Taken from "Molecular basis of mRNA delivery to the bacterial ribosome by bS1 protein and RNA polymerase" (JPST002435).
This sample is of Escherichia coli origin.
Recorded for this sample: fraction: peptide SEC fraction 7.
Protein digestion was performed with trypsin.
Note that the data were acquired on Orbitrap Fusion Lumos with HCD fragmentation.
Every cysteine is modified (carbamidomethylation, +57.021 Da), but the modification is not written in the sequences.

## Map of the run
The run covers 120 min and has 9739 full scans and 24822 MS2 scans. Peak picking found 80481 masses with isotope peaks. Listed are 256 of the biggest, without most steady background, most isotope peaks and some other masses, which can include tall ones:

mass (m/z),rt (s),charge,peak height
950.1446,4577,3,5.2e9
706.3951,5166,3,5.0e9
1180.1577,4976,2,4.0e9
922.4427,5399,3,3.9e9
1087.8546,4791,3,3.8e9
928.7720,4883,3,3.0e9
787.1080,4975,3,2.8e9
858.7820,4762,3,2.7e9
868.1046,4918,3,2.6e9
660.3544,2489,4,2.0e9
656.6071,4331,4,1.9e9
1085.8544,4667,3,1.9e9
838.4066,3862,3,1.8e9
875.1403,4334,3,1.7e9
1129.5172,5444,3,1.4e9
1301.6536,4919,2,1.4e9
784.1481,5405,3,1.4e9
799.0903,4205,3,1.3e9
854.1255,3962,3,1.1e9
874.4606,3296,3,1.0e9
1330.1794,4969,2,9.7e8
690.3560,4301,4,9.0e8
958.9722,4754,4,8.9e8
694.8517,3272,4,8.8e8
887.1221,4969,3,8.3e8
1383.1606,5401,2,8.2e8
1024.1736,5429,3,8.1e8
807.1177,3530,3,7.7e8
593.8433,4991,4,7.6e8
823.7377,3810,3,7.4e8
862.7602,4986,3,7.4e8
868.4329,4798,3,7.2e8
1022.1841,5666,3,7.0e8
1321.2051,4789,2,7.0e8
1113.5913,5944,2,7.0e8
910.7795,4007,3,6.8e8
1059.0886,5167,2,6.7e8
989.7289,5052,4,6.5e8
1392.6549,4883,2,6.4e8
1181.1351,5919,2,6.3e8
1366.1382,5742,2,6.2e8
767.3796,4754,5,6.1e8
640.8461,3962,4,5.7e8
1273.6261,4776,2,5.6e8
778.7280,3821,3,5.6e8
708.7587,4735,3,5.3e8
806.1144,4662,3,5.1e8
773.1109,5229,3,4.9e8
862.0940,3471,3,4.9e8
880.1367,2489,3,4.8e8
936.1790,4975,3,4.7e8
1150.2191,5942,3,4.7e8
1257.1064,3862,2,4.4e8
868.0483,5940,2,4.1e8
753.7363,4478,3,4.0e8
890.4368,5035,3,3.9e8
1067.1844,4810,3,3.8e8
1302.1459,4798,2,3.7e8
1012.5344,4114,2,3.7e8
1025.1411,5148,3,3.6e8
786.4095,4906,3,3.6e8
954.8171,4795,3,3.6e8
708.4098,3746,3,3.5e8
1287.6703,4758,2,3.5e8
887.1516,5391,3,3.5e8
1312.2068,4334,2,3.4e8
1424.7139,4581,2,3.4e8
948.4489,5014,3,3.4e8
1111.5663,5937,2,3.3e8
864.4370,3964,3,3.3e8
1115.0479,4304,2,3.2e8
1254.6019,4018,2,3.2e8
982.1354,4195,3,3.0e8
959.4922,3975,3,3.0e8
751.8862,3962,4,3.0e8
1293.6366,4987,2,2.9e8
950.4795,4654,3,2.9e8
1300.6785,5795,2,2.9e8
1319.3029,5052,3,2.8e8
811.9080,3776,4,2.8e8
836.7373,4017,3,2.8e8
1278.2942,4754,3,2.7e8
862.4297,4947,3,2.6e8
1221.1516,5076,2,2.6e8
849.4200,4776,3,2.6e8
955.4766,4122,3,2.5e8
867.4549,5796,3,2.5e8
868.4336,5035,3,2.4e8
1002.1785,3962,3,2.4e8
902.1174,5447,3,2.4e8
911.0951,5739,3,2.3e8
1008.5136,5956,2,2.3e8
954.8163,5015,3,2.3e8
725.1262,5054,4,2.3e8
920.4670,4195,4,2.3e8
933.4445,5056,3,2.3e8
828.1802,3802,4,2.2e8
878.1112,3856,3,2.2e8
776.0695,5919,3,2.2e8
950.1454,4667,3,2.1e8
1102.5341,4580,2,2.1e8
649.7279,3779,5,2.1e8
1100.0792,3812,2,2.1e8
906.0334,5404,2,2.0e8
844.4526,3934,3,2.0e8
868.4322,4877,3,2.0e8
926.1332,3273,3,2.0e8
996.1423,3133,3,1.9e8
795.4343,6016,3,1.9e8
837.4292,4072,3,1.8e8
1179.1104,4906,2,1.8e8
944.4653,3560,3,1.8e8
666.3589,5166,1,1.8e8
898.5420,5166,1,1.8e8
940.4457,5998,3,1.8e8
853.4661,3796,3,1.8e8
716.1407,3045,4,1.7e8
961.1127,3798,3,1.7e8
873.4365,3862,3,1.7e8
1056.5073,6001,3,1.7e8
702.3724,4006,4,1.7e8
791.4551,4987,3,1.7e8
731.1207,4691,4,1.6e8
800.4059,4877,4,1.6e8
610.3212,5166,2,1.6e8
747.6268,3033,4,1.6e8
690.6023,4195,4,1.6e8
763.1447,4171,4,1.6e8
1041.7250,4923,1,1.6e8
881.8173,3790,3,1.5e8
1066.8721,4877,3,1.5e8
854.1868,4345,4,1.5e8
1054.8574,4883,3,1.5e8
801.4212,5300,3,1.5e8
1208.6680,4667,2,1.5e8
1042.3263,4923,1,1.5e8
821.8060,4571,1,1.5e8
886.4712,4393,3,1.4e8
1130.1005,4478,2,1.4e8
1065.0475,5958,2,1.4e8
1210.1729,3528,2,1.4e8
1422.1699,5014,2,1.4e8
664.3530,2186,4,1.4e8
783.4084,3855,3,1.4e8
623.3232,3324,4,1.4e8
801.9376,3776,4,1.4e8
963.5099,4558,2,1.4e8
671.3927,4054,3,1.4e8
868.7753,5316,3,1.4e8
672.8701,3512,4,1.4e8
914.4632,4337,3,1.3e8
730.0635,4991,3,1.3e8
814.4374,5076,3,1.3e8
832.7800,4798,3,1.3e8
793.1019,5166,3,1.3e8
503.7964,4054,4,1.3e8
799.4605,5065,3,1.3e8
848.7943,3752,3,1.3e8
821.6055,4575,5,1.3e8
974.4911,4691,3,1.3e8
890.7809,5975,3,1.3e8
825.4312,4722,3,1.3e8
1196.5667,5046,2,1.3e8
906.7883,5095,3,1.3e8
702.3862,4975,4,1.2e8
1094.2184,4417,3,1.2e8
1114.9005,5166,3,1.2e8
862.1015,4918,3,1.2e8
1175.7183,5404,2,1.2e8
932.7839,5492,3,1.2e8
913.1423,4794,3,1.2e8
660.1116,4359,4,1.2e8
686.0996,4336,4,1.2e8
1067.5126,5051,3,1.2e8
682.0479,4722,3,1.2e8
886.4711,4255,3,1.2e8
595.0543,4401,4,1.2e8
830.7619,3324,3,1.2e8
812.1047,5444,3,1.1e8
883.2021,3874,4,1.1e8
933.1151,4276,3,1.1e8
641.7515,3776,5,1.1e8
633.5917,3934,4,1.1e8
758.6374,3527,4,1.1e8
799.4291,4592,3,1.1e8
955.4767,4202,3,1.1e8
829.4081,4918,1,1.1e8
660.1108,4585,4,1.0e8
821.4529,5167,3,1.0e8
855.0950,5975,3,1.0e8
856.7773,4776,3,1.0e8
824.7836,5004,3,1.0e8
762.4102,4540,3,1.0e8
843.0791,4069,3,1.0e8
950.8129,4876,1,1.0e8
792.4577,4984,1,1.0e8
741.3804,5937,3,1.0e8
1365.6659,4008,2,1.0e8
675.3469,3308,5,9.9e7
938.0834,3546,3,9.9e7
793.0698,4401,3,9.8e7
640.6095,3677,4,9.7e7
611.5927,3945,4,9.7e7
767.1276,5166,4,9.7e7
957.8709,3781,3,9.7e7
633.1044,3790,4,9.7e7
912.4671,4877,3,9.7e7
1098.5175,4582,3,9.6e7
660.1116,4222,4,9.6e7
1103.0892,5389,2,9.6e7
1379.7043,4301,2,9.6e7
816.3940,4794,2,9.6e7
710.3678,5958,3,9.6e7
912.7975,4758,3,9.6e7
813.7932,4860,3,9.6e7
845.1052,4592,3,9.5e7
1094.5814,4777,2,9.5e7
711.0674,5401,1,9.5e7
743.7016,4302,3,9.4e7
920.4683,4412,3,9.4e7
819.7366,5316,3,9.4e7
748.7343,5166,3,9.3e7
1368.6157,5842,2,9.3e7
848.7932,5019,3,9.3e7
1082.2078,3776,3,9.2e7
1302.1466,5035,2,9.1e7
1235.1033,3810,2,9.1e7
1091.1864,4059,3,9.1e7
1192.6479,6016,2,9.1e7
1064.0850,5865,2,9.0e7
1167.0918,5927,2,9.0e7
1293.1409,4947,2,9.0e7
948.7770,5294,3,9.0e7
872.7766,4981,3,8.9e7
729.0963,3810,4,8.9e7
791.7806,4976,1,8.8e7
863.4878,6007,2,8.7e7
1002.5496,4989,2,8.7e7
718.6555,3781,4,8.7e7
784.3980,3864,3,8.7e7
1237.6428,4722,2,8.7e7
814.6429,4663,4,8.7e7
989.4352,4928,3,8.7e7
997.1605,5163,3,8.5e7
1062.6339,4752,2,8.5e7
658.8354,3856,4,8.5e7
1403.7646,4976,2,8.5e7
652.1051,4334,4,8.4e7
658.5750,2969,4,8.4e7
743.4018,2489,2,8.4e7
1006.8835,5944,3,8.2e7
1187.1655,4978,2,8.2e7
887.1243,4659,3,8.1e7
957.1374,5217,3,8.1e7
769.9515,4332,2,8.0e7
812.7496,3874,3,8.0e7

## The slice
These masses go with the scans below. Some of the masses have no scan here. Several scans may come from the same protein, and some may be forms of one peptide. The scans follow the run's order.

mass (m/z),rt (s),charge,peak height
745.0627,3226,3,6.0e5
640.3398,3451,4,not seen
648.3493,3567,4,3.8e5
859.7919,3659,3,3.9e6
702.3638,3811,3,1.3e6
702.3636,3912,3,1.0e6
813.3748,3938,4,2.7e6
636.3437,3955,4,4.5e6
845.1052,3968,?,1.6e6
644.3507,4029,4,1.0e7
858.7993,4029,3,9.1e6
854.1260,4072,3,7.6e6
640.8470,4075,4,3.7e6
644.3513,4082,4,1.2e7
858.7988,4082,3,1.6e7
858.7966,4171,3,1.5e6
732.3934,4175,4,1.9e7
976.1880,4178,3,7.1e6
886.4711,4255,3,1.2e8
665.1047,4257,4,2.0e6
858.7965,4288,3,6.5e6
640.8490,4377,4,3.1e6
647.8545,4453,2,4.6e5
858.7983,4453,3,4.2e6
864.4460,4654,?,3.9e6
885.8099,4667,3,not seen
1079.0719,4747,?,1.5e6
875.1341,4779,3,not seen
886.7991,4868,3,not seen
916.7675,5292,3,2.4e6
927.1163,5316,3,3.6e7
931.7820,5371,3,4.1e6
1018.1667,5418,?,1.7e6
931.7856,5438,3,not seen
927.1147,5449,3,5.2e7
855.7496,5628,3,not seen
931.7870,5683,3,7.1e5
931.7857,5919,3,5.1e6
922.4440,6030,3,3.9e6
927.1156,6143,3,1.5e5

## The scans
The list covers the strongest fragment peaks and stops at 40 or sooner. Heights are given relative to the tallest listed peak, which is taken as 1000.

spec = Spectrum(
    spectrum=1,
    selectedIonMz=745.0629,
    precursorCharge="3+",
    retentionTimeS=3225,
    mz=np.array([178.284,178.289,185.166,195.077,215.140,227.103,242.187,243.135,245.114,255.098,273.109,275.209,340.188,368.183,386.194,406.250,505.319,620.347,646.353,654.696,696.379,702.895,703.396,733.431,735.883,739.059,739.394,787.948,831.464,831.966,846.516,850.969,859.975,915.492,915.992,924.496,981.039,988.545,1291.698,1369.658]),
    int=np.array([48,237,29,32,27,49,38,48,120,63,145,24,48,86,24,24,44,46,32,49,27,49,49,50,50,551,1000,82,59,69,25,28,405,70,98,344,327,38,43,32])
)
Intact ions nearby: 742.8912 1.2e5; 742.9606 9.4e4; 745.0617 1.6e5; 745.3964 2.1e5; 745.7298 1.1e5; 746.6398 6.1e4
Peptide: E[+14.0157]EIEGSGILSKDDIIDVMKK - 0.45; or EE[+14.0157]IEGSGILSKDDIIDVMKK - 0.45
Same sequence; the site is what is uncertain.
Protein: DNA-directed RNA polymerase subunit beta (rpoB, P0A8V4)
Assignments, assuming the first:
275.21 → y2
406.25 → y3
505.32 → y4
620.35 → y5
733.43 → y6
846.52 → y7
1291.70 → y11
646.35 → y11^2
702.90 → y12^2
787.95 → y14^2
831.46 → y15^2
859.98 → y16^2
924.50 → y17^2
981.04 → y18^2
273.11 → b2
386.19 → b3
850.97 → y16-H2O^2
915.49 → y17-H2O^2
255.10 → b2-H2O
368.18 → b3-H2O
1369.66 → b13-H2O
245.11 → a2
739.06 → precursor-H2O^3
739.39 → precursor-NH3^3
215.14 → internal EI-CO
243.14 → internal EI
703.40 → y12^2 isotope
831.97 → y15^2 isotope
915.99 → y17-H2O^2 isotope

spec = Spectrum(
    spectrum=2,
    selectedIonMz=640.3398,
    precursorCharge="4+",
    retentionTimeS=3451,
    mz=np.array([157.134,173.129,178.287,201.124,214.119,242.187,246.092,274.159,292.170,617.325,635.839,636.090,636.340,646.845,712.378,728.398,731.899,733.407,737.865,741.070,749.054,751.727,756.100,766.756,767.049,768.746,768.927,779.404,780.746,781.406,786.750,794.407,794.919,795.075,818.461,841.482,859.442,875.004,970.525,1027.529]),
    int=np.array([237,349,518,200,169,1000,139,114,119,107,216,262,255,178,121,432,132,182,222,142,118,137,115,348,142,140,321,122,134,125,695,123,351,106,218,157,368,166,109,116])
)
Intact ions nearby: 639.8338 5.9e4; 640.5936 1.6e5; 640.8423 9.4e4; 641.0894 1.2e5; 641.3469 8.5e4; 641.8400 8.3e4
Peptide: SLLREEIEGS[-18.0106]GILSKDDIIDVM[+15.9949]K - 0.40
Protein: DNA-directed RNA polymerase subunit beta (rpoB, P0A8V4), if the peptide is right
Assignments:
646.85 → y11^2
731.90 → y13^2
794.92 → y15^2
859.44 → y16^2
749.05 → y20^3
786.75 → y21^3
201.12 → b2
728.40 → b6
841.48 → b7
970.53 → b8
173.13 → a2
635.84 → precursor-H2O^4
636.09 → precursor-NH3^4
636.34 → precursor-NH3^4 isotope

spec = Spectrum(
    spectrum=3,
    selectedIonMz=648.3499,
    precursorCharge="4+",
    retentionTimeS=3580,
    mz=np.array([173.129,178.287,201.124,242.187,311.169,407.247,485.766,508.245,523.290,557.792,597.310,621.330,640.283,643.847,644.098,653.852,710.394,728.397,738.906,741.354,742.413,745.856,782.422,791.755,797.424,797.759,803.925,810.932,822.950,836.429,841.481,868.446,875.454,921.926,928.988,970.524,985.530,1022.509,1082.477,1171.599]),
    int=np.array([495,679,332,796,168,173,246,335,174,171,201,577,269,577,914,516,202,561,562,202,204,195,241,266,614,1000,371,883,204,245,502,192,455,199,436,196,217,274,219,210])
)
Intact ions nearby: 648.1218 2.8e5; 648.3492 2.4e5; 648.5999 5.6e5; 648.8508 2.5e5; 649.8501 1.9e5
Peptide: no peptide assigned

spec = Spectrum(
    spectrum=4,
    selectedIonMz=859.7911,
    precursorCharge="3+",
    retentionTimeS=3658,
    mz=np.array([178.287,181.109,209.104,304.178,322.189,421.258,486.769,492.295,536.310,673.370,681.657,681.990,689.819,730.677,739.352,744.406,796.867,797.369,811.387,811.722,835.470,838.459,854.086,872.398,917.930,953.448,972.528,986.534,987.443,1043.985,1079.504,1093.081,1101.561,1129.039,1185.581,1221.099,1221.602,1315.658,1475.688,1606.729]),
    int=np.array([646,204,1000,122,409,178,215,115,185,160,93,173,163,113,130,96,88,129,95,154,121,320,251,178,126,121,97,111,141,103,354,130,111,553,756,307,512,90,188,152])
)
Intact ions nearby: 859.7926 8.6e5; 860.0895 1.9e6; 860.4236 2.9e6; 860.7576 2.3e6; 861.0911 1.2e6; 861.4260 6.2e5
Peptide: unassigned

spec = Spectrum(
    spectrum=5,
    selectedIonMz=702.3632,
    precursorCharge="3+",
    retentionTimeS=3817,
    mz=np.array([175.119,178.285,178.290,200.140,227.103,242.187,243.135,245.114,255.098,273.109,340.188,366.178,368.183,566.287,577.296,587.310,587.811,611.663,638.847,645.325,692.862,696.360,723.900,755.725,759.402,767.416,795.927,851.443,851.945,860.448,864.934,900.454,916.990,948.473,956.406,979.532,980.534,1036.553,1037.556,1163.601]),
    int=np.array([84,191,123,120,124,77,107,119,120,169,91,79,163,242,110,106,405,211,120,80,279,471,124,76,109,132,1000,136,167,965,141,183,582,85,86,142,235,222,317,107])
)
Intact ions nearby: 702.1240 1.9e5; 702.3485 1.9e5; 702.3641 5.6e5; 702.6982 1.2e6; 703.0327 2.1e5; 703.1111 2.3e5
Peptide: EE[+14.0157]IEGSGILSKDDIIDVMK - 0.45; or E[+14.0157]EIEGSGILSKDDIIDVMK - 0.45
Same sequence; the site is what is uncertain.
Protein: DNA-directed RNA polymerase subunit beta (rpoB, P0A8V4)
Assignments, assuming the first:
948.47 → y8
1163.60 → y10
638.85 → y11^2
723.90 → y13^2
767.42 → y14^2
795.93 → y15^2
860.45 → y16^2
916.99 → y17^2
611.66 → y17^3
273.11 → b2
864.93 → b16^2
851.44 → y16-H2O^2
255.10 → b2-H2O
368.18 → b3-H2O
245.11 → a2
696.36 → precursor-H2O^3
243.14 → internal IE
851.95 → y16-H2O^2 isotope

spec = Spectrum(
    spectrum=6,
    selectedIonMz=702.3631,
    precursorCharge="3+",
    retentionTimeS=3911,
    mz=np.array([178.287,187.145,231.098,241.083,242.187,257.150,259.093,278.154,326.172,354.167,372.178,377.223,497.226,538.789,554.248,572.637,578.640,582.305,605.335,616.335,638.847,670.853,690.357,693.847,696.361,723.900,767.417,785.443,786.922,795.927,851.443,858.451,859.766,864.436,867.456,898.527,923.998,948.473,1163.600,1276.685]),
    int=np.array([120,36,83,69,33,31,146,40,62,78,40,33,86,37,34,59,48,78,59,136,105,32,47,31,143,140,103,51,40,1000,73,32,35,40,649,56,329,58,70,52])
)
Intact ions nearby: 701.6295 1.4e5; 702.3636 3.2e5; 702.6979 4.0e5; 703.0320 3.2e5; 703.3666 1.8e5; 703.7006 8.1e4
Peptide: EEIE[+14.0157]GSGILSKDDIIDVMK - 0.90
Protein: DNA-directed RNA polymerase subunit beta (rpoB, P0A8V4)
Assignments:
278.15 → y2
377.22 → y3
605.34 → y5
948.47 → y8
538.79 → y9^2
1163.60 → y10
582.31 → y10^2
1276.69 → y11
638.85 → y11^2
723.90 → y13^2
767.42 → y14^2
795.93 → y15^2
867.46 → y16^2
578.64 → y16^3
924.00 → y17^2
616.34 → y17^3
259.09 → b2
372.18 → b3
786.92 → y15-H2O^2
858.45 → y16-H2O^2
241.08 → b2-H2O
354.17 → b3-H2O
497.23 → b4-H2O
554.25 → b5-H2O
231.10 → a2
696.36 → precursor-H2O^3
257.15 → internal IE[+14.0157]

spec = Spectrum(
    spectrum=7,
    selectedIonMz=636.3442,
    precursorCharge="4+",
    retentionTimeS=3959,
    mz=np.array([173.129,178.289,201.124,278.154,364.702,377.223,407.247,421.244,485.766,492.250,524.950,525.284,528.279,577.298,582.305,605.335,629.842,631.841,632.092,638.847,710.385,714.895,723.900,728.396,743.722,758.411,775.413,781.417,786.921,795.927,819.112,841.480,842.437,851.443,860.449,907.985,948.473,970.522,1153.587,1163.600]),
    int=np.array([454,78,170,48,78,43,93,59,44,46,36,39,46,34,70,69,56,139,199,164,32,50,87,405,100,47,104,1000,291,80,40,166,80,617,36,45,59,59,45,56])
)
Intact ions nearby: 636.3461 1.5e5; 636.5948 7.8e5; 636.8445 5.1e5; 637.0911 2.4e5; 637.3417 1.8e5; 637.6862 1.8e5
Against scan 6, this peptide measures about 437.28 Da heavier. Shared peaks include that scan's y2, y3, y5, y8, y10, y10^2, y11^2 and y13^2.
Peptide: SLLREEIEGS[-18.0106]GILSKDDIIDVMK - 0.85
Protein: DNA-directed RNA polymerase subunit beta (rpoB, P0A8V4)
Assignments:
278.15 → y2
377.22 → y3
492.25 → y4
605.34 → y5
948.47 → y8
1163.60 → y10
582.31 → y10^2
638.85 → y11^2
723.90 → y13^2
758.41 → y14^2
786.92 → y15^2
524.95 → y15^3
851.44 → y16^2
907.99 → y17^2
743.72 → y20^3
781.42 → y21^3
819.11 → y22^3
201.12 → b2
728.40 → b6
364.70 → b6^2
841.48 → b7
421.24 → b7^2
970.52 → b8
485.77 → b8^2
1153.59 → b11
577.30 → b11^2
629.84 → y11-H2O^2
714.90 → y13-H2O^2
842.44 → y16-H2O^2
710.39 → b6-H2O
173.13 → a2
631.84 → precursor-H2O^4
632.09 → precursor-NH3^4
528.28 → internal LREE
525.28 → y15^3 isotope

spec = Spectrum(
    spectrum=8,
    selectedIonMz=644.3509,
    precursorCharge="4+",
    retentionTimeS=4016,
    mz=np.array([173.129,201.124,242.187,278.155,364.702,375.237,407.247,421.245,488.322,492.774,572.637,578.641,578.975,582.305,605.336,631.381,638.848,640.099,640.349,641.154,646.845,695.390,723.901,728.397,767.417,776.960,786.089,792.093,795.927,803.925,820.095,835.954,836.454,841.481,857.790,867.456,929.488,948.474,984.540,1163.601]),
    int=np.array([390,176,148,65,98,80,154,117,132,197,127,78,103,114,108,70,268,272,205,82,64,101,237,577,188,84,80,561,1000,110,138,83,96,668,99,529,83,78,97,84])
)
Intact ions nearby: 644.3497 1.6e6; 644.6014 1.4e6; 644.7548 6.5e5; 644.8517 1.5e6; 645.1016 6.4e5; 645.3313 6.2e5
Against scan 6, the neutral mass is about 469.31 Da heavier. The peaks in common include that scan's y10, y10^2, y11^2, y13^2, y14^2, y15^2, y16^2 and y16^3. Moved by the same mass: scan 6's b2 to 728.40 (b6 here), b3 to 841.48 (b7 here).
Peptide: SLLREEIE[+14.0157]GSGILSKDDIIDVMK - 0.90
Protein: DNA-directed RNA polymerase subunit beta (rpoB, P0A8V4)
Assignments:
278.16 → y2
605.34 → y5
948.47 → y8
1163.60 → y10
582.31 → y10^2
638.85 → y11^2
695.39 → y12^2
723.90 → y13^2
767.42 → y14^2
795.93 → y15^2
867.46 → y16^2
578.64 → y16^3
792.09 → y21^3
201.12 → b2
728.40 → b6
364.70 → b6^2
841.48 → b7
421.25 → b7^2
984.54 → b8
492.77 → b8^2
173.13 → a2
640.10 → precursor-NH3^4
578.98 → y16^3 isotope
640.35 → precursor-NH3^4 isotope

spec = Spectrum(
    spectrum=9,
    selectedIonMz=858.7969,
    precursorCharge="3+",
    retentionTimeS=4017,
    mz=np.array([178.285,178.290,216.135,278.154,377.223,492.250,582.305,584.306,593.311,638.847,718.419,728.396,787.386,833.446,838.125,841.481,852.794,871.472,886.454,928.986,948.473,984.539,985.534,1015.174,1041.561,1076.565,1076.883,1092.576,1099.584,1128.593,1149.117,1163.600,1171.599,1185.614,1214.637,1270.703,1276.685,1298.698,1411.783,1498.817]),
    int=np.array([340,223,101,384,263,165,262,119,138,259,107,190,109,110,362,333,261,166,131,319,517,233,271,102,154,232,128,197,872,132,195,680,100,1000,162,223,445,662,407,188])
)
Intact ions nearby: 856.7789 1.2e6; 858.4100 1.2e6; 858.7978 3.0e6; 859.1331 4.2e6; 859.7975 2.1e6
Same neutral mass as scan 8, in a different charge state and at about the same time. Shared peaks include that scan's b6, b7, b8, y2, y8, y10, y10^2 and y11^2.
Peptide: SLLREEIE[+14.0157]GSGILSKDDIIDVMK - 0.90
Protein: DNA-directed RNA polymerase subunit beta (rpoB, P0A8V4)
Assignments:
278.15 → y2
377.22 → y3
492.25 → y4
718.42 → y6
833.45 → y7
948.47 → y8
1076.57 → y9
1163.60 → y10
582.31 → y10^2
1276.69 → y11
638.85 → y11^2
728.40 → b6
841.48 → b7
984.54 → b8
1041.56 → b9
1128.59 → b10
1185.61 → b11
593.31 → b11^2
1298.70 → b12
1411.78 → b13
1498.82 → b14
871.47 → b16^2
928.99 → b17^2
985.53 → b18^2
1099.58 → b20^2
1149.12 → b21^2
1214.64 → b22^2
584.31 → b11-H2O^2
1270.70 → a12
852.79 → precursor-H2O^3
216.14 → internal SK

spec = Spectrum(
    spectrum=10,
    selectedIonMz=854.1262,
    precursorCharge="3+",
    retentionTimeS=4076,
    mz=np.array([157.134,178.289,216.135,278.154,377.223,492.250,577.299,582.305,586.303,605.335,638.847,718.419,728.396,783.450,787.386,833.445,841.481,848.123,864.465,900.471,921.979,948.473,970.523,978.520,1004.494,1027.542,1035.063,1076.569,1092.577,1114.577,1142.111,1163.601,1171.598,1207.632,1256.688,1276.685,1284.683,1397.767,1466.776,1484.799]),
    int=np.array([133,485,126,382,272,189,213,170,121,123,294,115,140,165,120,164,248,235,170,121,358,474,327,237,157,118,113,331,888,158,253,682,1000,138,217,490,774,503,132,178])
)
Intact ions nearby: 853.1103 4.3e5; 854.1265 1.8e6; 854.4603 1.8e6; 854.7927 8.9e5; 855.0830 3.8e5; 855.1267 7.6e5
Relative to scan 9, this peptide measures about 14.01 Da lighter. The peaks in common include scan 9's y6, y7, y8, y9, y10, y10^2, y11 and y11^2. Moved by the same mass, divided by the ion's charge: scan 9's b8 to 970.52, b9 to 1027.54, b10 to 1114.58, b11 to 1171.60, b11^2 to 586.30.
Peptide: SLLREEIEGSGILSKDDIIDVMK - 0.99
Protein: DNA-directed RNA polymerase subunit beta (rpoB, P0A8V4)
Assignments:
278.15 → y2
377.22 → y3
492.25 → y4
605.34 → y5
718.42 → y6
833.45 → y7
948.47 → y8
1076.57 → y9
1163.60 → y10
582.31 → y10^2
1276.69 → y11
638.85 → y11^2
728.40 → b6
841.48 → b7
970.52 → b8
1027.54 → b9
1114.58 → b10
1171.60 → b11
586.30 → b11^2
1284.68 → b12
1397.77 → b13
1484.80 → b14
864.47 → b16^2
921.98 → b17^2
978.52 → b18^2
1035.06 → b19^2
1092.58 → b20^2
1142.11 → b21^2
1207.63 → b22^2
577.30 → b11-H2O^2
1256.69 → a12
848.12 → precursor-H2O^3
216.14 → internal SK

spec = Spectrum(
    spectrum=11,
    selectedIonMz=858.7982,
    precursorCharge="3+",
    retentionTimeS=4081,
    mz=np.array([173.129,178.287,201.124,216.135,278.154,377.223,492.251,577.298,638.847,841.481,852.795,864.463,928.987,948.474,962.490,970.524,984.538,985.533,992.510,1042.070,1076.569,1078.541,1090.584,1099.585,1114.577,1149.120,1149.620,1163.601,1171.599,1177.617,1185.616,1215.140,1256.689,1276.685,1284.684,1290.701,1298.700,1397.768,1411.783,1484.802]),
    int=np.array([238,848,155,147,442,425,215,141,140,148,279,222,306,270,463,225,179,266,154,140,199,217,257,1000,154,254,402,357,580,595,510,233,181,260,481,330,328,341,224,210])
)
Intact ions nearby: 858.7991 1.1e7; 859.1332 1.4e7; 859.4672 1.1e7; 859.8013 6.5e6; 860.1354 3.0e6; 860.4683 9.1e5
Peptide: no reliable match

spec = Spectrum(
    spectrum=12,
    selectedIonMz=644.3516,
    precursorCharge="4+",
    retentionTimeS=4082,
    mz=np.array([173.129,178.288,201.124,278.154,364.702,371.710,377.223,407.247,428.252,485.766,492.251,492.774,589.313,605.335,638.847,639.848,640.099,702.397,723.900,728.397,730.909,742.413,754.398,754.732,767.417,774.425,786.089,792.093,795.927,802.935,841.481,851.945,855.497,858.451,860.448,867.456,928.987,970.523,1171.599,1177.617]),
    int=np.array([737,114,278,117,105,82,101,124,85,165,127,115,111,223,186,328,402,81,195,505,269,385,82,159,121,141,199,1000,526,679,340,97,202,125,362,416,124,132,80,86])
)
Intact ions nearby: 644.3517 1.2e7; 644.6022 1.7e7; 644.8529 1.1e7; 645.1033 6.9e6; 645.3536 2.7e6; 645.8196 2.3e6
Peptide: no peptide assigned

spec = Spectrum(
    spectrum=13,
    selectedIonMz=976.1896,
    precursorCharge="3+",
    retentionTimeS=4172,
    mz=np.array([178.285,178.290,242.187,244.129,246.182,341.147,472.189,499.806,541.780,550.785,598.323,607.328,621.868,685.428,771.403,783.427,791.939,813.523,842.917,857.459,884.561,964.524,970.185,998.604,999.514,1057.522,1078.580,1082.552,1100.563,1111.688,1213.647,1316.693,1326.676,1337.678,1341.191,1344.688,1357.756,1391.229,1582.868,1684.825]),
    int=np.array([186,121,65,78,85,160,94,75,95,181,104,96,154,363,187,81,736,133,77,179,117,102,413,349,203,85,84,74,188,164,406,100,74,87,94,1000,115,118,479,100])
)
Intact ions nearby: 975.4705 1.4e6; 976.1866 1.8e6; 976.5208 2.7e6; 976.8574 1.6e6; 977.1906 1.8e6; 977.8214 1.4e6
Peptide: ERLSLGDLDTLMPQDMINAKPISAAVK - 0.99
Protein: DNA-directed RNA polymerase subunit beta (rpoB, P0A8V4)
Assignments:
246.18 → y2
685.43 → y7
813.52 → y8
884.56 → y9
998.60 → y10
499.81 → y10^2
1111.69 → y11
621.87 → y12^2
1357.76 → y13
1582.87 → y15
791.94 → y15^2
857.46 → y16^2
964.52 → y18^2
1078.58 → y20^2
771.40 → b7
999.51 → b9
1100.56 → b10
550.79 → b10^2
1213.65 → b11
607.33 → b11^2
1344.69 → b12
1684.83 → b15
842.92 → b15^2
1057.52 → b19^2
1341.19 → b25^2
783.43 → y15-NH3^2
1082.55 → b10-H2O
541.78 → b10-H2O^2
598.32 → b11-H2O^2
1326.68 → b12-H2O
1316.69 → a12
970.19 → precursor-H2O^3
341.15 → internal PQD
472.19 → internal MPQD

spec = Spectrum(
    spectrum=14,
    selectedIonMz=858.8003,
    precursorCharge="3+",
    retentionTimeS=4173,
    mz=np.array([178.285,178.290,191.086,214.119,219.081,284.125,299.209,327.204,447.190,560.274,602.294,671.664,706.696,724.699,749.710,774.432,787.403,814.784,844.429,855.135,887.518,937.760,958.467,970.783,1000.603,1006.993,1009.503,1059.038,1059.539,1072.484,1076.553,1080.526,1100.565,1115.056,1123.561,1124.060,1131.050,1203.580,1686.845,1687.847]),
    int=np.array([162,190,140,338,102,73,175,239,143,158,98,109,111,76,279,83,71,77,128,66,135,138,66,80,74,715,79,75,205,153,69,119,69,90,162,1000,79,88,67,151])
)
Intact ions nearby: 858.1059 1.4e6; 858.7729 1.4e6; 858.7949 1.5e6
Peptide: SLLRE[+14.0157]EIEGSGILSKDDIIDVMK - 0.10; or SLLREE[+14.0157]IEGSGILSKDDIIDVMK - 0.10; or SLLREEIE[+14.0157]GSGILSKDDIIDVMK - 0.10; or SLLR[+14.0157]EEIEGSGILSKDDIIDVMK - 0.05
Same sequence; the site is what is uncertain.
Protein: DNA-directed RNA polymerase subunit beta (rpoB, P0A8V4), if the peptide is right
Assignments, assuming the first:
1076.55 → y9
1059.54 → y9-NH3
787.40 → y15-NH3^2

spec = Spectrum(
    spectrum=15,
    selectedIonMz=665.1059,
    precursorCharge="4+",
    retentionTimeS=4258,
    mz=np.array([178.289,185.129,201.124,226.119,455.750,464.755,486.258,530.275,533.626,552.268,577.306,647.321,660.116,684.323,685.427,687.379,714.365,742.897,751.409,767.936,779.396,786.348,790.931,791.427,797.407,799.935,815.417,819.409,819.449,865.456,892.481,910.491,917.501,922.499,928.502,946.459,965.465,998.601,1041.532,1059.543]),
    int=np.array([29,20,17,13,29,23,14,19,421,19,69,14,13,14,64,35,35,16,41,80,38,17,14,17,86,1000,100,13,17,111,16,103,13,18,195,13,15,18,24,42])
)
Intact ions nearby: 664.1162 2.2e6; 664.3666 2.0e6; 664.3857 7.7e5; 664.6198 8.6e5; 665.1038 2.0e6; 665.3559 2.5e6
Peptide: LSLGDLDTLMPQDM[+15.9949]INAKPISAAVK - 0.90
Protein: DNA-directed RNA polymerase subunit beta (rpoB, P0A8V4)
Assignments:
685.43 → y7
998.60 → y10
687.38 → y13^2
751.41 → y14^2
799.94 → y15^2
533.63 → y15^3
865.46 → y16^2
577.31 → y16^3
201.12 → b2
486.26 → b5
714.37 → b7
815.42 → b8
928.50 → b9
1059.54 → b10
742.90 → y14-NH3^2
767.94 → y15-CH4SO^2
790.93 → y15-H2O^2
791.43 → y15-NH3^2
797.41 → b8-H2O
910.49 → b9-H2O
1041.53 → b10-H2O
226.12 → internal PQ

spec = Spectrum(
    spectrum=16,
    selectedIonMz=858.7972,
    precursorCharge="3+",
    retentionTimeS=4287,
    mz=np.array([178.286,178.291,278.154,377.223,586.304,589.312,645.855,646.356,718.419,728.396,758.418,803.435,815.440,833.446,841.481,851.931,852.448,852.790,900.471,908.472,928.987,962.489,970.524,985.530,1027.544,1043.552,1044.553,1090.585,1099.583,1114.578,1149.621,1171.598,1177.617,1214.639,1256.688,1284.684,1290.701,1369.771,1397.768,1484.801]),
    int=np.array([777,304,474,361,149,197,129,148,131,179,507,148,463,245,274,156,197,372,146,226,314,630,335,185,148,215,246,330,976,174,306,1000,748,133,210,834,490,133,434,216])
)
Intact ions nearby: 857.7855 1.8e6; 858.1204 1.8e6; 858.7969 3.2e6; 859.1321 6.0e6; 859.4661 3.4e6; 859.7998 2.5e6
Peptide: none found

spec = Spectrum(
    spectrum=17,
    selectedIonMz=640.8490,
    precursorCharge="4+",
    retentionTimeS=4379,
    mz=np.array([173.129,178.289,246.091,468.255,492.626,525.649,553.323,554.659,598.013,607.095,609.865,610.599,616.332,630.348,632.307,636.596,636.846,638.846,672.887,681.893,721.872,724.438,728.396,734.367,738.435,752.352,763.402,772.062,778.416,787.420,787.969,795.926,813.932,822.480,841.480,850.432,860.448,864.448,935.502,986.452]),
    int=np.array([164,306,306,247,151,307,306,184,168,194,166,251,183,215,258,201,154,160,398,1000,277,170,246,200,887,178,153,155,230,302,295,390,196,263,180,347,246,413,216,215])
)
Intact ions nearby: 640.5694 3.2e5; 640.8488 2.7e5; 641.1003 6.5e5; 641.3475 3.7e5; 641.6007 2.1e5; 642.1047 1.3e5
Same neutral mass as scan 10, at another charge, but 5 min later. The peaks in common include scan 10's b6, b7 and y11^2.
Peptide: SLLREEIEGSGILSKDDIIDVMK - 0.90
Protein: DNA-directed RNA polymerase subunit beta (rpoB, P0A8V4)
Assignments:
638.85 → y11^2
795.93 → y15^2
860.45 → y16^2
787.42 → y21^3
728.40 → b6
841.48 → b7
173.13 → a2

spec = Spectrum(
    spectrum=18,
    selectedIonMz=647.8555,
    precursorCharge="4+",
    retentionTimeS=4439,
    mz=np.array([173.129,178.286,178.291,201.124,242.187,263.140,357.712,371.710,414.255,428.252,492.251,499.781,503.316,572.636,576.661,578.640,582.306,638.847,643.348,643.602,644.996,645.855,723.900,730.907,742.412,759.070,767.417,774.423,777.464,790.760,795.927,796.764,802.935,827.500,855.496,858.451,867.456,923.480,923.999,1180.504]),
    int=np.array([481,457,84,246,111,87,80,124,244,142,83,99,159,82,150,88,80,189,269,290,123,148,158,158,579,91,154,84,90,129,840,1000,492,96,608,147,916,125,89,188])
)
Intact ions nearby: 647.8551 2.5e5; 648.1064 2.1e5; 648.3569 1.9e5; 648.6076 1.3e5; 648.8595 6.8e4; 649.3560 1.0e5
Peptide: SLLRE[+14.0157]EIE[+14.0157]GSGILSKDDIIDVMK - 0.15; or SLLREE[+14.0157]IE[+14.0157]GSGILSKDDIIDVMK - 0.15; or SLLR[+14.0157]EEIE[+14.0157]GSGILSKDDIIDVMK - 0.10
Same sequence; the site is what is uncertain.
Protein: DNA-directed RNA polymerase subunit beta (rpoB, P0A8V4), if the peptide is right
Assignments, assuming the first:
492.25 → y4
582.31 → y10^2
638.85 → y11^2
723.90 → y13^2
767.42 → y14^2
795.93 → y15^2
867.46 → y16^2
578.64 → y16^3
924.00 → y17^2
759.07 → y20^3
796.76 → y21^3
201.12 → b2
742.41 → b6
371.71 → b6^2
855.50 → b7
428.25 → b7^2
499.78 → b8^2
858.45 → y16-H2O^2
173.13 → a2
827.50 → a7
643.35 → precursor-H2O^4
643.60 → precursor-NH3^4

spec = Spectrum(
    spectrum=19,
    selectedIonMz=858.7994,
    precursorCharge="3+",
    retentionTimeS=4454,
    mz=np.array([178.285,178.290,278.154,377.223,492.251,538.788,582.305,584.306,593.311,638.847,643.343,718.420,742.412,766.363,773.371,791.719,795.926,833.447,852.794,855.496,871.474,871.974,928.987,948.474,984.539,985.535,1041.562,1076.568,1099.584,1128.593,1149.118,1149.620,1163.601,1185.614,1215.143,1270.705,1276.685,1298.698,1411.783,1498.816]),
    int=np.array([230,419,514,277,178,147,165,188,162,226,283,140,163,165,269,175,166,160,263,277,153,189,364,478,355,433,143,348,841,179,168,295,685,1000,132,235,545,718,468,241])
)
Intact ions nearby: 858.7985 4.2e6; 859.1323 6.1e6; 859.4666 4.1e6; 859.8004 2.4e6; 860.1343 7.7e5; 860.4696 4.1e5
Peptide: SLLREE[+14.0157]IEGSGILSKDDIIDVMK - 0.35; or SLLRE[+14.0157]EIEGSGILSKDDIIDVMK - 0.35; or SLLR[+14.0157]EEIEGSGILSKDDIIDVMK - 0.20
Same sequence; the site is what is uncertain.
Protein: DNA-directed RNA polymerase subunit beta (rpoB, P0A8V4)
Assignments, assuming the first:
278.15 → y2
377.22 → y3
492.25 → y4
718.42 → y6
833.45 → y7
948.47 → y8
1076.57 → y9
538.79 → y9^2
1163.60 → y10
582.31 → y10^2
1276.69 → y11
638.85 → y11^2
795.93 → y15^2
742.41 → b6
855.50 → b7
984.54 → b8
1041.56 → b9
1128.59 → b10
1185.61 → b11
593.31 → b11^2
1298.70 → b12
1411.78 → b13
1498.82 → b14
871.47 → b16^2
928.99 → b17^2
985.54 → b18^2
1099.58 → b20^2
1149.12 → b21^2
584.31 → b11-H2O^2
1270.71 → a12
852.79 → precursor-H2O^3
871.97 → b16^2 isotope
1149.62 → b21^2 isotope

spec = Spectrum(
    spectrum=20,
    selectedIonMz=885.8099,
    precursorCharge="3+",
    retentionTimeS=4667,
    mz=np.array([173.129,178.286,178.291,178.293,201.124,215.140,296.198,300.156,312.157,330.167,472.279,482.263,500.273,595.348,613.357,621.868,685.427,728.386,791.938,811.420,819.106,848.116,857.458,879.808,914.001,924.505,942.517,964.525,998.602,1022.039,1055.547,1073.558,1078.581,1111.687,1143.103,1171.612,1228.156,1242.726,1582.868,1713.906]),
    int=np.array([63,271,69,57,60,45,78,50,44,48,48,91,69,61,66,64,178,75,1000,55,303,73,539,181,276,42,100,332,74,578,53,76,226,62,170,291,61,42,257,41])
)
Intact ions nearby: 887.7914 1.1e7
Peptide: no peptide assigned

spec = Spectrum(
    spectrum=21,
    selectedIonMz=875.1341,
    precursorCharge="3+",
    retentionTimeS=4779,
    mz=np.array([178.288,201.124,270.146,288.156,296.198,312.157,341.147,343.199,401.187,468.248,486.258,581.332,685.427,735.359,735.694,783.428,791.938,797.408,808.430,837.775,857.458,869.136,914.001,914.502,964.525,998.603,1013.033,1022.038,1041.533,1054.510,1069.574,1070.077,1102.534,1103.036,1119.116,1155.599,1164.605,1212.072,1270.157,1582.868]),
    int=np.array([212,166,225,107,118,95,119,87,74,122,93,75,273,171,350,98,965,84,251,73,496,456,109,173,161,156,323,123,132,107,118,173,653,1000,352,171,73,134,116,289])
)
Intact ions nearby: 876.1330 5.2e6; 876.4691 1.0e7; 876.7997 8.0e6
Peptide: LSLGDLD[-18.0106]TLMPQDMINAKPISAAVK - 0.35
Protein: DNA-directed RNA polymerase subunit beta (rpoB, P0A8V4), if the peptide is right
Assignments:
685.43 → y7
998.60 → y10
1582.87 → y15
791.94 → y15^2
857.46 → y16^2
914.00 → y17^2
964.53 → y18^2
1013.03 → y19^2
1069.57 → y20^2
1155.60 → y22^2
808.43 → y23^3
201.12 → b2
486.26 → b5
797.41 → b8
1041.53 → b10
783.43 → y15-NH3^2
296.20 → b3-H2O
468.25 → b5-H2O
581.33 → b6-H2O
869.14 → precursor-H2O^3
312.16 → internal LD[-18.0106]T
341.15 → internal PQD
343.20 → internal ISAA
914.50 → y17^2 isotope
1070.08 → y20^2 isotope

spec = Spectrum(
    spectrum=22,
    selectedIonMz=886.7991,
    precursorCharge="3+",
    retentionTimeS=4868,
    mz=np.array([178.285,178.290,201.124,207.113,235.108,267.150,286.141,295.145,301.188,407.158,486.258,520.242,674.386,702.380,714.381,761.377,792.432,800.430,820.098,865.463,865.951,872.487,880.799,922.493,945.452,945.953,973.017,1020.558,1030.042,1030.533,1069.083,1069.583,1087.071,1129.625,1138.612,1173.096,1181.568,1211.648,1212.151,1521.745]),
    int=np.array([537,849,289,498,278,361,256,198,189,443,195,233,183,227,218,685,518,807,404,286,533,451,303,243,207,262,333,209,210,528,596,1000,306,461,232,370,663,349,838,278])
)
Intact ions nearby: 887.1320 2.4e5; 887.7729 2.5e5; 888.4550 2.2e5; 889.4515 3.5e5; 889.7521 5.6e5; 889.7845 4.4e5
Peptide: LSLGDLDTLMPQDM[+15.9949]IN[+0.9840]AKPISAAVK - 0.40; or LSLGDLDTLM[+15.9949]PQDMIN[+0.9840]AKPISAAVK - 0.30; or LSLGDLDTLM[+15.9949]PQ[+0.9840]DMINAKPISAAVK - 0.05
Same sequence; the site is what is uncertain.
Protein: DNA-directed RNA polymerase subunit beta (rpoB, P0A8V4), if the peptide is right
Assignments, assuming the first:
800.43 → y15^2
865.95 → y16^2
922.49 → y17^2
973.02 → y18^2
1030.53 → y19^2
1087.07 → y20^2
1173.10 → y22^2
820.10 → y23^3
201.12 → b2
486.26 → b5
714.38 → b7
880.80 → precursor-H2O^3
286.14 → internal LGD

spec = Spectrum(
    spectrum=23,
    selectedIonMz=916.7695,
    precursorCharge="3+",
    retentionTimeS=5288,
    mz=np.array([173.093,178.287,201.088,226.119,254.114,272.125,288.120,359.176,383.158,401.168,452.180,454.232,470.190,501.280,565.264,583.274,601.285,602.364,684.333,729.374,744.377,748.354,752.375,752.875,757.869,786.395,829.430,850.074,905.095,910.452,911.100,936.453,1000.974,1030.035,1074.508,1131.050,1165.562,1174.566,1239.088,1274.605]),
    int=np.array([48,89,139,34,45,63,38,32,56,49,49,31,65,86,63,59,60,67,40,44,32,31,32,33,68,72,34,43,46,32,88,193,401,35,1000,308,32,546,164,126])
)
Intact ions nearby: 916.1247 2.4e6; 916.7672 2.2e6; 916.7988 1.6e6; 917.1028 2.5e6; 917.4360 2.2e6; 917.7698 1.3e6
Peptide: EAAESLFEN[-17.0265]LFFSEDRYDLSAVGR - 0.40
Protein: DNA-directed RNA polymerase subunit beta (rpoB, P0A8V4), if the peptide is right
Assignments:
602.36 → y6
684.33 → y12^2
757.87 → y13^2
936.45 → y16^2
1000.97 → y17^2
1074.51 → y18^2
1131.05 → y19^2
1174.57 → y20^2
1239.09 → y21^2
1274.61 → y22^2
850.07 → y22^3
201.09 → b2
272.13 → b3
401.17 → b4
601.29 → b6
748.35 → b7
1165.56 → y20-H2O^2
254.11 → b3-H2O
383.16 → b4-H2O
470.19 → b5-H2O
583.27 → b6-H2O
173.09 → a2
911.10 → precursor-NH3^3
288.12 → internal AES

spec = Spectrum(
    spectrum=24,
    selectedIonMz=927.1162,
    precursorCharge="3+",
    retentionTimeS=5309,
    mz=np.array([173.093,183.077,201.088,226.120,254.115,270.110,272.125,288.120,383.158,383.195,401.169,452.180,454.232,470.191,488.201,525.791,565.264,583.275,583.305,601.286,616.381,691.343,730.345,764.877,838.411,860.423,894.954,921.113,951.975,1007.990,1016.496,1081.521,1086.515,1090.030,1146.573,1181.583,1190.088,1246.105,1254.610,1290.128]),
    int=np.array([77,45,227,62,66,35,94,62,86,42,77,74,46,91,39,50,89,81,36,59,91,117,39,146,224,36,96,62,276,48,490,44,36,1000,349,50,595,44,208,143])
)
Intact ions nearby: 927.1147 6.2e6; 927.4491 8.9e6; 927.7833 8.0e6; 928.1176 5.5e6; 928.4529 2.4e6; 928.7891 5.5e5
Peptide: EAAESLFENLFFSEDRYDLSAVGR[+14.0157] - 0.60; or EAAESLFENLFFSEDR[+14.0157]YDLSAVGR - 0.10; or EAAESLFENLFFSEDRYD[+14.0157]LSAVGR - 0.10
Same sequence; the site is what is uncertain.
Protein: DNA-directed RNA polymerase subunit beta (rpoB, P0A8V4), if the peptide is right
Assignments, assuming the first:
616.38 → y6
525.79 → y9^2
583.31 → y10^2
691.34 → y12^2
764.88 → y13^2
838.41 → y14^2
894.95 → y15^2
951.98 → y16^2
1016.50 → y17^2
1090.03 → y18^2
1146.57 → y19^2
1190.09 → y20^2
1254.61 → y21^2
1290.13 → y22^2
860.42 → y22^3
201.09 → b2
272.13 → b3
401.17 → b4
488.20 → b5
601.29 → b6
1007.99 → y17-NH3^2
1081.52 → y18-NH3^2
1181.58 → y20-NH3^2
1246.11 → y21-NH3^2
183.08 → b2-H2O
254.12 → b3-H2O
383.16 → b4-H2O
470.19 → b5-H2O
583.28 → b6-H2O
730.35 → b7-H2O
1086.52 → b10-H2O
173.09 → a2
921.11 → precursor-H2O^3
270.11 → internal AES-H2O
288.12 → internal AES

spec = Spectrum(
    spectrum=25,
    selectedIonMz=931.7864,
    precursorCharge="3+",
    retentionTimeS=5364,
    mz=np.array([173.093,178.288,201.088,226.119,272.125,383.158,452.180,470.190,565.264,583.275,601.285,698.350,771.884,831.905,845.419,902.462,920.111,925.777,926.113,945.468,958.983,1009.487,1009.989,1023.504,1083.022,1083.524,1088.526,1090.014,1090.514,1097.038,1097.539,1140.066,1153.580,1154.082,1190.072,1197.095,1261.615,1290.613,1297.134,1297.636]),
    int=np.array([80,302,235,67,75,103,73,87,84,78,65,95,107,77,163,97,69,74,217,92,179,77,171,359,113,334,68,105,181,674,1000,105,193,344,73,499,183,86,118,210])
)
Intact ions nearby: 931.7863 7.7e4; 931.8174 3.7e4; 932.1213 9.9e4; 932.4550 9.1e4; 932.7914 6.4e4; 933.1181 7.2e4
Peptide: none found

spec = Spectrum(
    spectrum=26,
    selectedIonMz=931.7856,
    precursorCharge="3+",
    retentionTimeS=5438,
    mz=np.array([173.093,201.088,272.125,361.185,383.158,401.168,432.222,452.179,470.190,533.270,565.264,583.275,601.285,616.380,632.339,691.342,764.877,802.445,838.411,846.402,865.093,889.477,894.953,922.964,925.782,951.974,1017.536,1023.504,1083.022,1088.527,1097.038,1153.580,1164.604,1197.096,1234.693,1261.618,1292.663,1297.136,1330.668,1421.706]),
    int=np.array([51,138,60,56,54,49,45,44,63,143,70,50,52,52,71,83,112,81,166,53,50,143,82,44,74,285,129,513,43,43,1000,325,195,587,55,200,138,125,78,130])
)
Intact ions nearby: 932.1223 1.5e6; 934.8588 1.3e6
Peptide: EAAESLFE[+14.0157]NLFFSEDRYDLSAVGR[+14.0157] - 0.40; or EAAESLFE[+14.0157]NLFFSE[+14.0157]DRYDLSAVGR - 0.20; or EAAESLFE[+14.0157]NLFFSEDR[+14.0157]YDLSAVGR - 0.10; or EAAESLFE[+14.0157]NLFFSEDRYD[+14.0157]LSAVGR - 0.10
Same sequence; the site is what is uncertain.
Protein: DNA-directed RNA polymerase subunit beta (rpoB, P0A8V4), if the peptide is right
Assignments, assuming the first:
616.38 → y6
691.34 → y12^2
764.88 → y13^2
838.41 → y14^2
894.95 → y15^2
951.97 → y16^2
1023.50 → y17^2
1097.04 → y18^2
1153.58 → y19^2
1197.10 → y20^2
1261.62 → y21^2
1297.14 → y22^2
865.09 → y22^3
201.09 → b2
272.13 → b3
401.17 → b4
601.29 → b6
1088.53 → y18-NH3^2
383.16 → b4-H2O
470.19 → b5-H2O
583.28 → b6-H2O
173.09 → a2
925.78 → precursor-H2O^3

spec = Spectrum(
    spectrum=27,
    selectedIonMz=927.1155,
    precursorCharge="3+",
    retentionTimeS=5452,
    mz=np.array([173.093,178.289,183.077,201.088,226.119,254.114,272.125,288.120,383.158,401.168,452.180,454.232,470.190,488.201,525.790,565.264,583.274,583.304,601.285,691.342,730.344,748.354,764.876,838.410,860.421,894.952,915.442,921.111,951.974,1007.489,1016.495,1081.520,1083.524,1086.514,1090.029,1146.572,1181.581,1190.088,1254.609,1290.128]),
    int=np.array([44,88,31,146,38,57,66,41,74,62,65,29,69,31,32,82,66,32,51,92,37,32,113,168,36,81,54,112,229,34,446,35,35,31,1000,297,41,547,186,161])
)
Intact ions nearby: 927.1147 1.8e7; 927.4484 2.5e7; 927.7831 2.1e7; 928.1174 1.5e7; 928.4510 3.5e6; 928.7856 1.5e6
Peptide: no reliable match

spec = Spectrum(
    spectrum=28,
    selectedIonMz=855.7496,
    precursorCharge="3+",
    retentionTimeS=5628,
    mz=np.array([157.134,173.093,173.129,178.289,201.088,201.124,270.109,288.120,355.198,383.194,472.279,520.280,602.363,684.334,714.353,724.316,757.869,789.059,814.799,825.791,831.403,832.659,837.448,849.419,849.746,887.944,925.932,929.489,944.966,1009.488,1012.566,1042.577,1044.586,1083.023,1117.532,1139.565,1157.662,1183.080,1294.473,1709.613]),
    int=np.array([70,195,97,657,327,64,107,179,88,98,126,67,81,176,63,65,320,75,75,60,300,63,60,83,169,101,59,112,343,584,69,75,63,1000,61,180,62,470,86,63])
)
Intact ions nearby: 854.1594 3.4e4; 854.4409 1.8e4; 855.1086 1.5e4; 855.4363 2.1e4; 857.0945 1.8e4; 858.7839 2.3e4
Peptide: AESLFENLFFSEDRYDLSAVGR - 0.90
Protein: DNA-directed RNA polymerase subunit beta (rpoB, P0A8V4)
Assignments:
602.36 → y6
684.33 → y12^2
757.87 → y13^2
831.40 → y14^2
887.94 → y15^2
944.97 → y16^2
1009.49 → y17^2
1083.02 → y18^2
1139.57 → y19^2
1183.08 → y20^2
789.06 → y20^3
201.09 → b2
288.12 → b3
270.11 → b3-H2O
383.19 → b4-H2O
173.09 → a2
849.75 → precursor-H2O^3
173.13 → internal SL-CO
201.12 → internal SL

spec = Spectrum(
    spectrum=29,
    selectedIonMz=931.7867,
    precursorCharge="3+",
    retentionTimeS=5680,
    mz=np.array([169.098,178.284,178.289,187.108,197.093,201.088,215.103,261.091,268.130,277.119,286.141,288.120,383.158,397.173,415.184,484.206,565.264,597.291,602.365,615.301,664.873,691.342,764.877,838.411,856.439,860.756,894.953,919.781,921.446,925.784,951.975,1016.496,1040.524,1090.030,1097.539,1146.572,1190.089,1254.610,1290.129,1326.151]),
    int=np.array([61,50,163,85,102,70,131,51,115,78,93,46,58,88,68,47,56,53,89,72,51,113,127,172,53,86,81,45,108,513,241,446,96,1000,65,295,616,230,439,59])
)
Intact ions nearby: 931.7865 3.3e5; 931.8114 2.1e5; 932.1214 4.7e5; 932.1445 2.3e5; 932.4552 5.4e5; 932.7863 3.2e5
Peptide: E[+14.0157]AAESLFENLFFSE[+14.0157]DRYDLSAVGR - 0.35; or E[+14.0157]AAESLFENLFFSEDR[+14.0157]YDLSAVGR - 0.20; or E[+14.0157]AAESLFENLFFSED[+14.0157]RYDLSAVGR - 0.15; or E[+14.0157]AAESLFENLFFSEDRYD[+14.0157]LSAVGR - 0.15
Same sequence; the site is what is uncertain.
Protein: DNA-directed RNA polymerase subunit beta (rpoB, P0A8V4)
Assignments, assuming the first:
602.37 → y6
691.34 → y12^2
764.88 → y13^2
838.41 → y14^2
894.95 → y15^2
951.98 → y16^2
1016.50 → y17^2
1090.03 → y18^2
1146.57 → y19^2
1190.09 → y20^2
1254.61 → y21^2
1290.13 → y22^2
215.10 → b2
286.14 → b3
415.18 → b4
615.30 → b6
197.09 → b2-H2O
268.13 → b3-H2O
397.17 → b4-H2O
484.21 → b5-H2O
597.29 → b6-H2O
187.11 → a2
925.78 → precursor-H2O^3
201.09 → internal AE
277.12 → internal FE
288.12 → internal AES

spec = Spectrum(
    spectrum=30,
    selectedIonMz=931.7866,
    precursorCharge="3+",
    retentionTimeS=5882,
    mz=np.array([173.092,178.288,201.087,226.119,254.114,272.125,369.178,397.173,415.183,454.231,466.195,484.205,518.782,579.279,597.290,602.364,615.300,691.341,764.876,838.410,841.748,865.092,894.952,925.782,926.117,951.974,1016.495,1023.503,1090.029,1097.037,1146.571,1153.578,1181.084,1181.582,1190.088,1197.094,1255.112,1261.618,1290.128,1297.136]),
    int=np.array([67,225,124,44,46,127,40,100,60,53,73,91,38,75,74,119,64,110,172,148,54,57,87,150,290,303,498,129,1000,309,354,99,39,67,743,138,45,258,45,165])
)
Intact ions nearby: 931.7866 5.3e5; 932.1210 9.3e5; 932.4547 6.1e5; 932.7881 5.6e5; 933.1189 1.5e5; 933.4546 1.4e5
Relative to scan 28, the neutral mass is about 228.11 Da heavier. The peaks in common include scan 28's y6. Moved by the same mass, divided by the ion's charge: that scan's y20^2 to 1297.14 (y22^2 here), y20^3 to 865.09 (y22^3 here).
Peptide: EAAE[+14.0157]SLFENLFFSE[+14.0157]DRYDLSAVGR - 0.50; or EAAE[+14.0157]SLFENLFFSED[+14.0157]RYDLSAVGR - 0.20; or EAAE[+14.0157]SLFENLFFSEDR[+14.0157]YDLSAVGR - 0.10; or EAAE[+14.0157]SLFENLFFSEDRYD[+14.0157]LSAVGR - 0.05
Same sequence; the site is what is uncertain.
Protein: DNA-directed RNA polymerase subunit beta (rpoB, P0A8V4)
Assignments, assuming the first:
602.36 → y6
518.78 → y9^2
691.34 → y12^2
764.88 → y13^2
838.41 → y14^2
894.95 → y15^2
951.97 → y16^2
1016.50 → y17^2
1090.03 → y18^2
1146.57 → y19^2
1190.09 → y20^2
1261.62 → y21^2
1297.14 → y22^2
865.09 → y22^3
201.09 → b2
272.13 → b3
415.18 → b4
615.30 → b6
1181.08 → y20-H2O^2
1181.58 → y20-NH3^2
254.11 → b3-H2O
397.17 → b4-H2O
484.21 → b5-H2O
597.29 → b6-H2O
173.09 → a2
925.78 → precursor-H2O^3
926.12 → precursor-NH3^3

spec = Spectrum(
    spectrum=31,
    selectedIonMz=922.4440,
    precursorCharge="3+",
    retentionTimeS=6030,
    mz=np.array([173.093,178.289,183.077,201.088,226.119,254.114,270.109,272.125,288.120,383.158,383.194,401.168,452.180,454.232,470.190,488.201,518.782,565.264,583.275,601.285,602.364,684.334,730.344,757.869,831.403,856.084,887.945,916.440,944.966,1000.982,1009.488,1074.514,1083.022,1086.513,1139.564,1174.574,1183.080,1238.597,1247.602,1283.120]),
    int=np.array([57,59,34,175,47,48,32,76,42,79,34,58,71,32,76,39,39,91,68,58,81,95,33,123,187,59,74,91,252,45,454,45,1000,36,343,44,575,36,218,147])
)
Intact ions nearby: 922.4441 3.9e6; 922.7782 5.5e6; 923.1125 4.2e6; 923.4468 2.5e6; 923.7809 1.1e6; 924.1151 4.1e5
Compared with scan 28, this peptide measures about 200.08 Da heavier. Recurring here: that scan's y13^2, y14^2, y15^2, y16^2, y17^2, y18^2, y19^2 and y20^2. Moved by the same mass: scan 28's b2 to 401.17 (b4 here), b3 to 488.20 (b5 here).
Peptide: EAAESLFENLFFSEDRYDLSAVGR - 0.99
Protein: DNA-directed RNA polymerase subunit beta (rpoB, P0A8V4)
Assignments:
602.36 → y6
518.78 → y9^2
684.33 → y12^2
757.87 → y13^2
831.40 → y14^2
887.95 → y15^2
944.97 → y16^2
1009.49 → y17^2
1083.02 → y18^2
1139.56 → y19^2
1183.08 → y20^2
1247.60 → y21^2
1283.12 → y22^2
201.09 → b2
272.13 → b3
401.17 → b4
488.20 → b5
601.29 → b6
1000.98 → y17-NH3^2
1074.51 → y18-NH3^2
1174.57 → y20-NH3^2
1238.60 → y21-H2O^2
183.08 → b2-H2O
254.11 → b3-H2O
383.16 → b4-H2O
470.19 → b5-H2O
583.28 → b6-H2O
730.34 → b7-H2O
1086.51 → b10-H2O
173.09 → a2
916.44 → precursor-H2O^3
270.11 → internal AES-H2O
288.12 → internal AES

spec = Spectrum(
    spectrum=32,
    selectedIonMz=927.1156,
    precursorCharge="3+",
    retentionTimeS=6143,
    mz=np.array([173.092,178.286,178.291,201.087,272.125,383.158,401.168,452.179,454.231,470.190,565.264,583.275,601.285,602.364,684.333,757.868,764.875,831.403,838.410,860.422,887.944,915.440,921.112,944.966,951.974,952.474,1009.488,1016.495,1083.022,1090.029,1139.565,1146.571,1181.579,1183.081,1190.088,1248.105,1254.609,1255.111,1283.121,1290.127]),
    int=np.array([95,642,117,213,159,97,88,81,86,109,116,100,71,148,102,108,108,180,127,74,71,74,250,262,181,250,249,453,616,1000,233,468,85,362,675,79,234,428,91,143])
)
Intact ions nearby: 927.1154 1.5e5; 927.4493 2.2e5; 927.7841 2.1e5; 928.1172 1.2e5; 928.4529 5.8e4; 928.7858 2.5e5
Peptide: unassigned

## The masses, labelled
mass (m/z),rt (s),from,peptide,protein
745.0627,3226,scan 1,E[+14.0157]EIEGSGILSKDDIIDVMKK (site uncertain),rpoB
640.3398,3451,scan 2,SLLREEIEGS[-18.0106]GILSKDDIIDVM[+15.9949]K (only a guess),"rpoB, if the peptide is right"
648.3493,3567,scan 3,unknown,-
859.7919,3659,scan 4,unknown,-
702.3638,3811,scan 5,EE[+14.0157]IEGSGILSKDDIIDVMK (site uncertain),rpoB
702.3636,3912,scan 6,EEIE[+14.0157]GSGILSKDDIIDVMK,rpoB
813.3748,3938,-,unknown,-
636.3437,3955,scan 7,SLLREEIEGS[-18.0106]GILSKDDIIDVMK,rpoB
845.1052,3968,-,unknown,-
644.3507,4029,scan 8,SLLREEIE[+14.0157]GSGILSKDDIIDVMK,rpoB
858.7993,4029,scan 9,SLLREEIE[+14.0157]GSGILSKDDIIDVMK,rpoB
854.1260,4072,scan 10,SLLREEIEGSGILSKDDIIDVMK,rpoB
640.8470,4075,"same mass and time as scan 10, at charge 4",SLLREEIEGSGILSKDDIIDVMK,rpoB
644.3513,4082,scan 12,unknown,-
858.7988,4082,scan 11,unknown,-
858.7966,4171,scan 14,SLLRE[+14.0157]EIEGSGILSKDDIIDVMK (only a guess),"rpoB, if the peptide is right"
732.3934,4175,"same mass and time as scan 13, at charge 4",ERLSLGDLDTLMPQDMINAKPISAAVK,rpoB
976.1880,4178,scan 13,ERLSLGDLDTLMPQDMINAKPISAAVK,rpoB
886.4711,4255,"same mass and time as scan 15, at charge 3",LSLGDLDTLMPQDM[+15.9949]INAKPISAAVK,rpoB
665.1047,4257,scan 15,LSLGDLDTLMPQDM[+15.9949]INAKPISAAVK,rpoB
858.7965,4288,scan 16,unknown,-
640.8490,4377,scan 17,SLLREEIEGSGILSKDDIIDVMK,rpoB
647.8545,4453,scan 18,SLLRE[+14.0157]EIE[+14.0157]GSGILSKDDIIDVMK (only a guess),"rpoB, if the peptide is right"
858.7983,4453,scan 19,SLLREE[+14.0157]IEGSGILSKDDIIDVMK (site uncertain),rpoB
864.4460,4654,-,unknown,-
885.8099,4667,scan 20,unknown,-
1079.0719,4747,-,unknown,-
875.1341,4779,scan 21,LSLGDLD[-18.0106]TLMPQDMINAKPISAAVK (only a guess),"rpoB, if the peptide is right"
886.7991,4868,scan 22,LSLGDLDTLMPQDM[+15.9949]IN[+0.9840]AKPISAAVK (only a guess),"rpoB, if the peptide is right"
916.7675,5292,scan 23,EAAESLFEN[-17.0265]LFFSEDRYDLSAVGR (only a guess),"rpoB, if the peptide is right"
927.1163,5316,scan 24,EAAESLFENLFFSEDRYDLSAVGR[+14.0157] (uncertain),"rpoB, if the peptide is right"
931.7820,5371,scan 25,unknown,-
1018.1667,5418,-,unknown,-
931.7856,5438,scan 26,EAAESLFE[+14.0157]NLFFSEDRYDLSAVGR[+14.0157] (only a guess),"rpoB, if the peptide is right"
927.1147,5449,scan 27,unknown,-
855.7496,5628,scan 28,AESLFENLFFSEDRYDLSAVGR,rpoB
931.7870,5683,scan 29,E[+14.0157]AAESLFENLFFSE[+14.0157]DRYDLSAVGR (site uncertain),rpoB
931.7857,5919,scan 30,EAAE[+14.0157]SLFENLFFSE[+14.0157]DRYDLSAVGR (site uncertain),rpoB
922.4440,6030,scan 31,EAAESLFENLFFSEDRYDLSAVGR,rpoB
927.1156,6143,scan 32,unknown,-

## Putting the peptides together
- Scans 1, 5, 6, 7, 8, 9, 10, 13, 15, 17, 19, 28, 29, 30 and 31: 7 peptides of DNA-directed RNA polymerase subunit beta (rpoB, P0A8V4). These scans cover residues 379-402, 408-431 and 477-503 of its 1342 residues. Scans 2, 14, 18, 21, 22, 23, 24 and 26 may belong here too.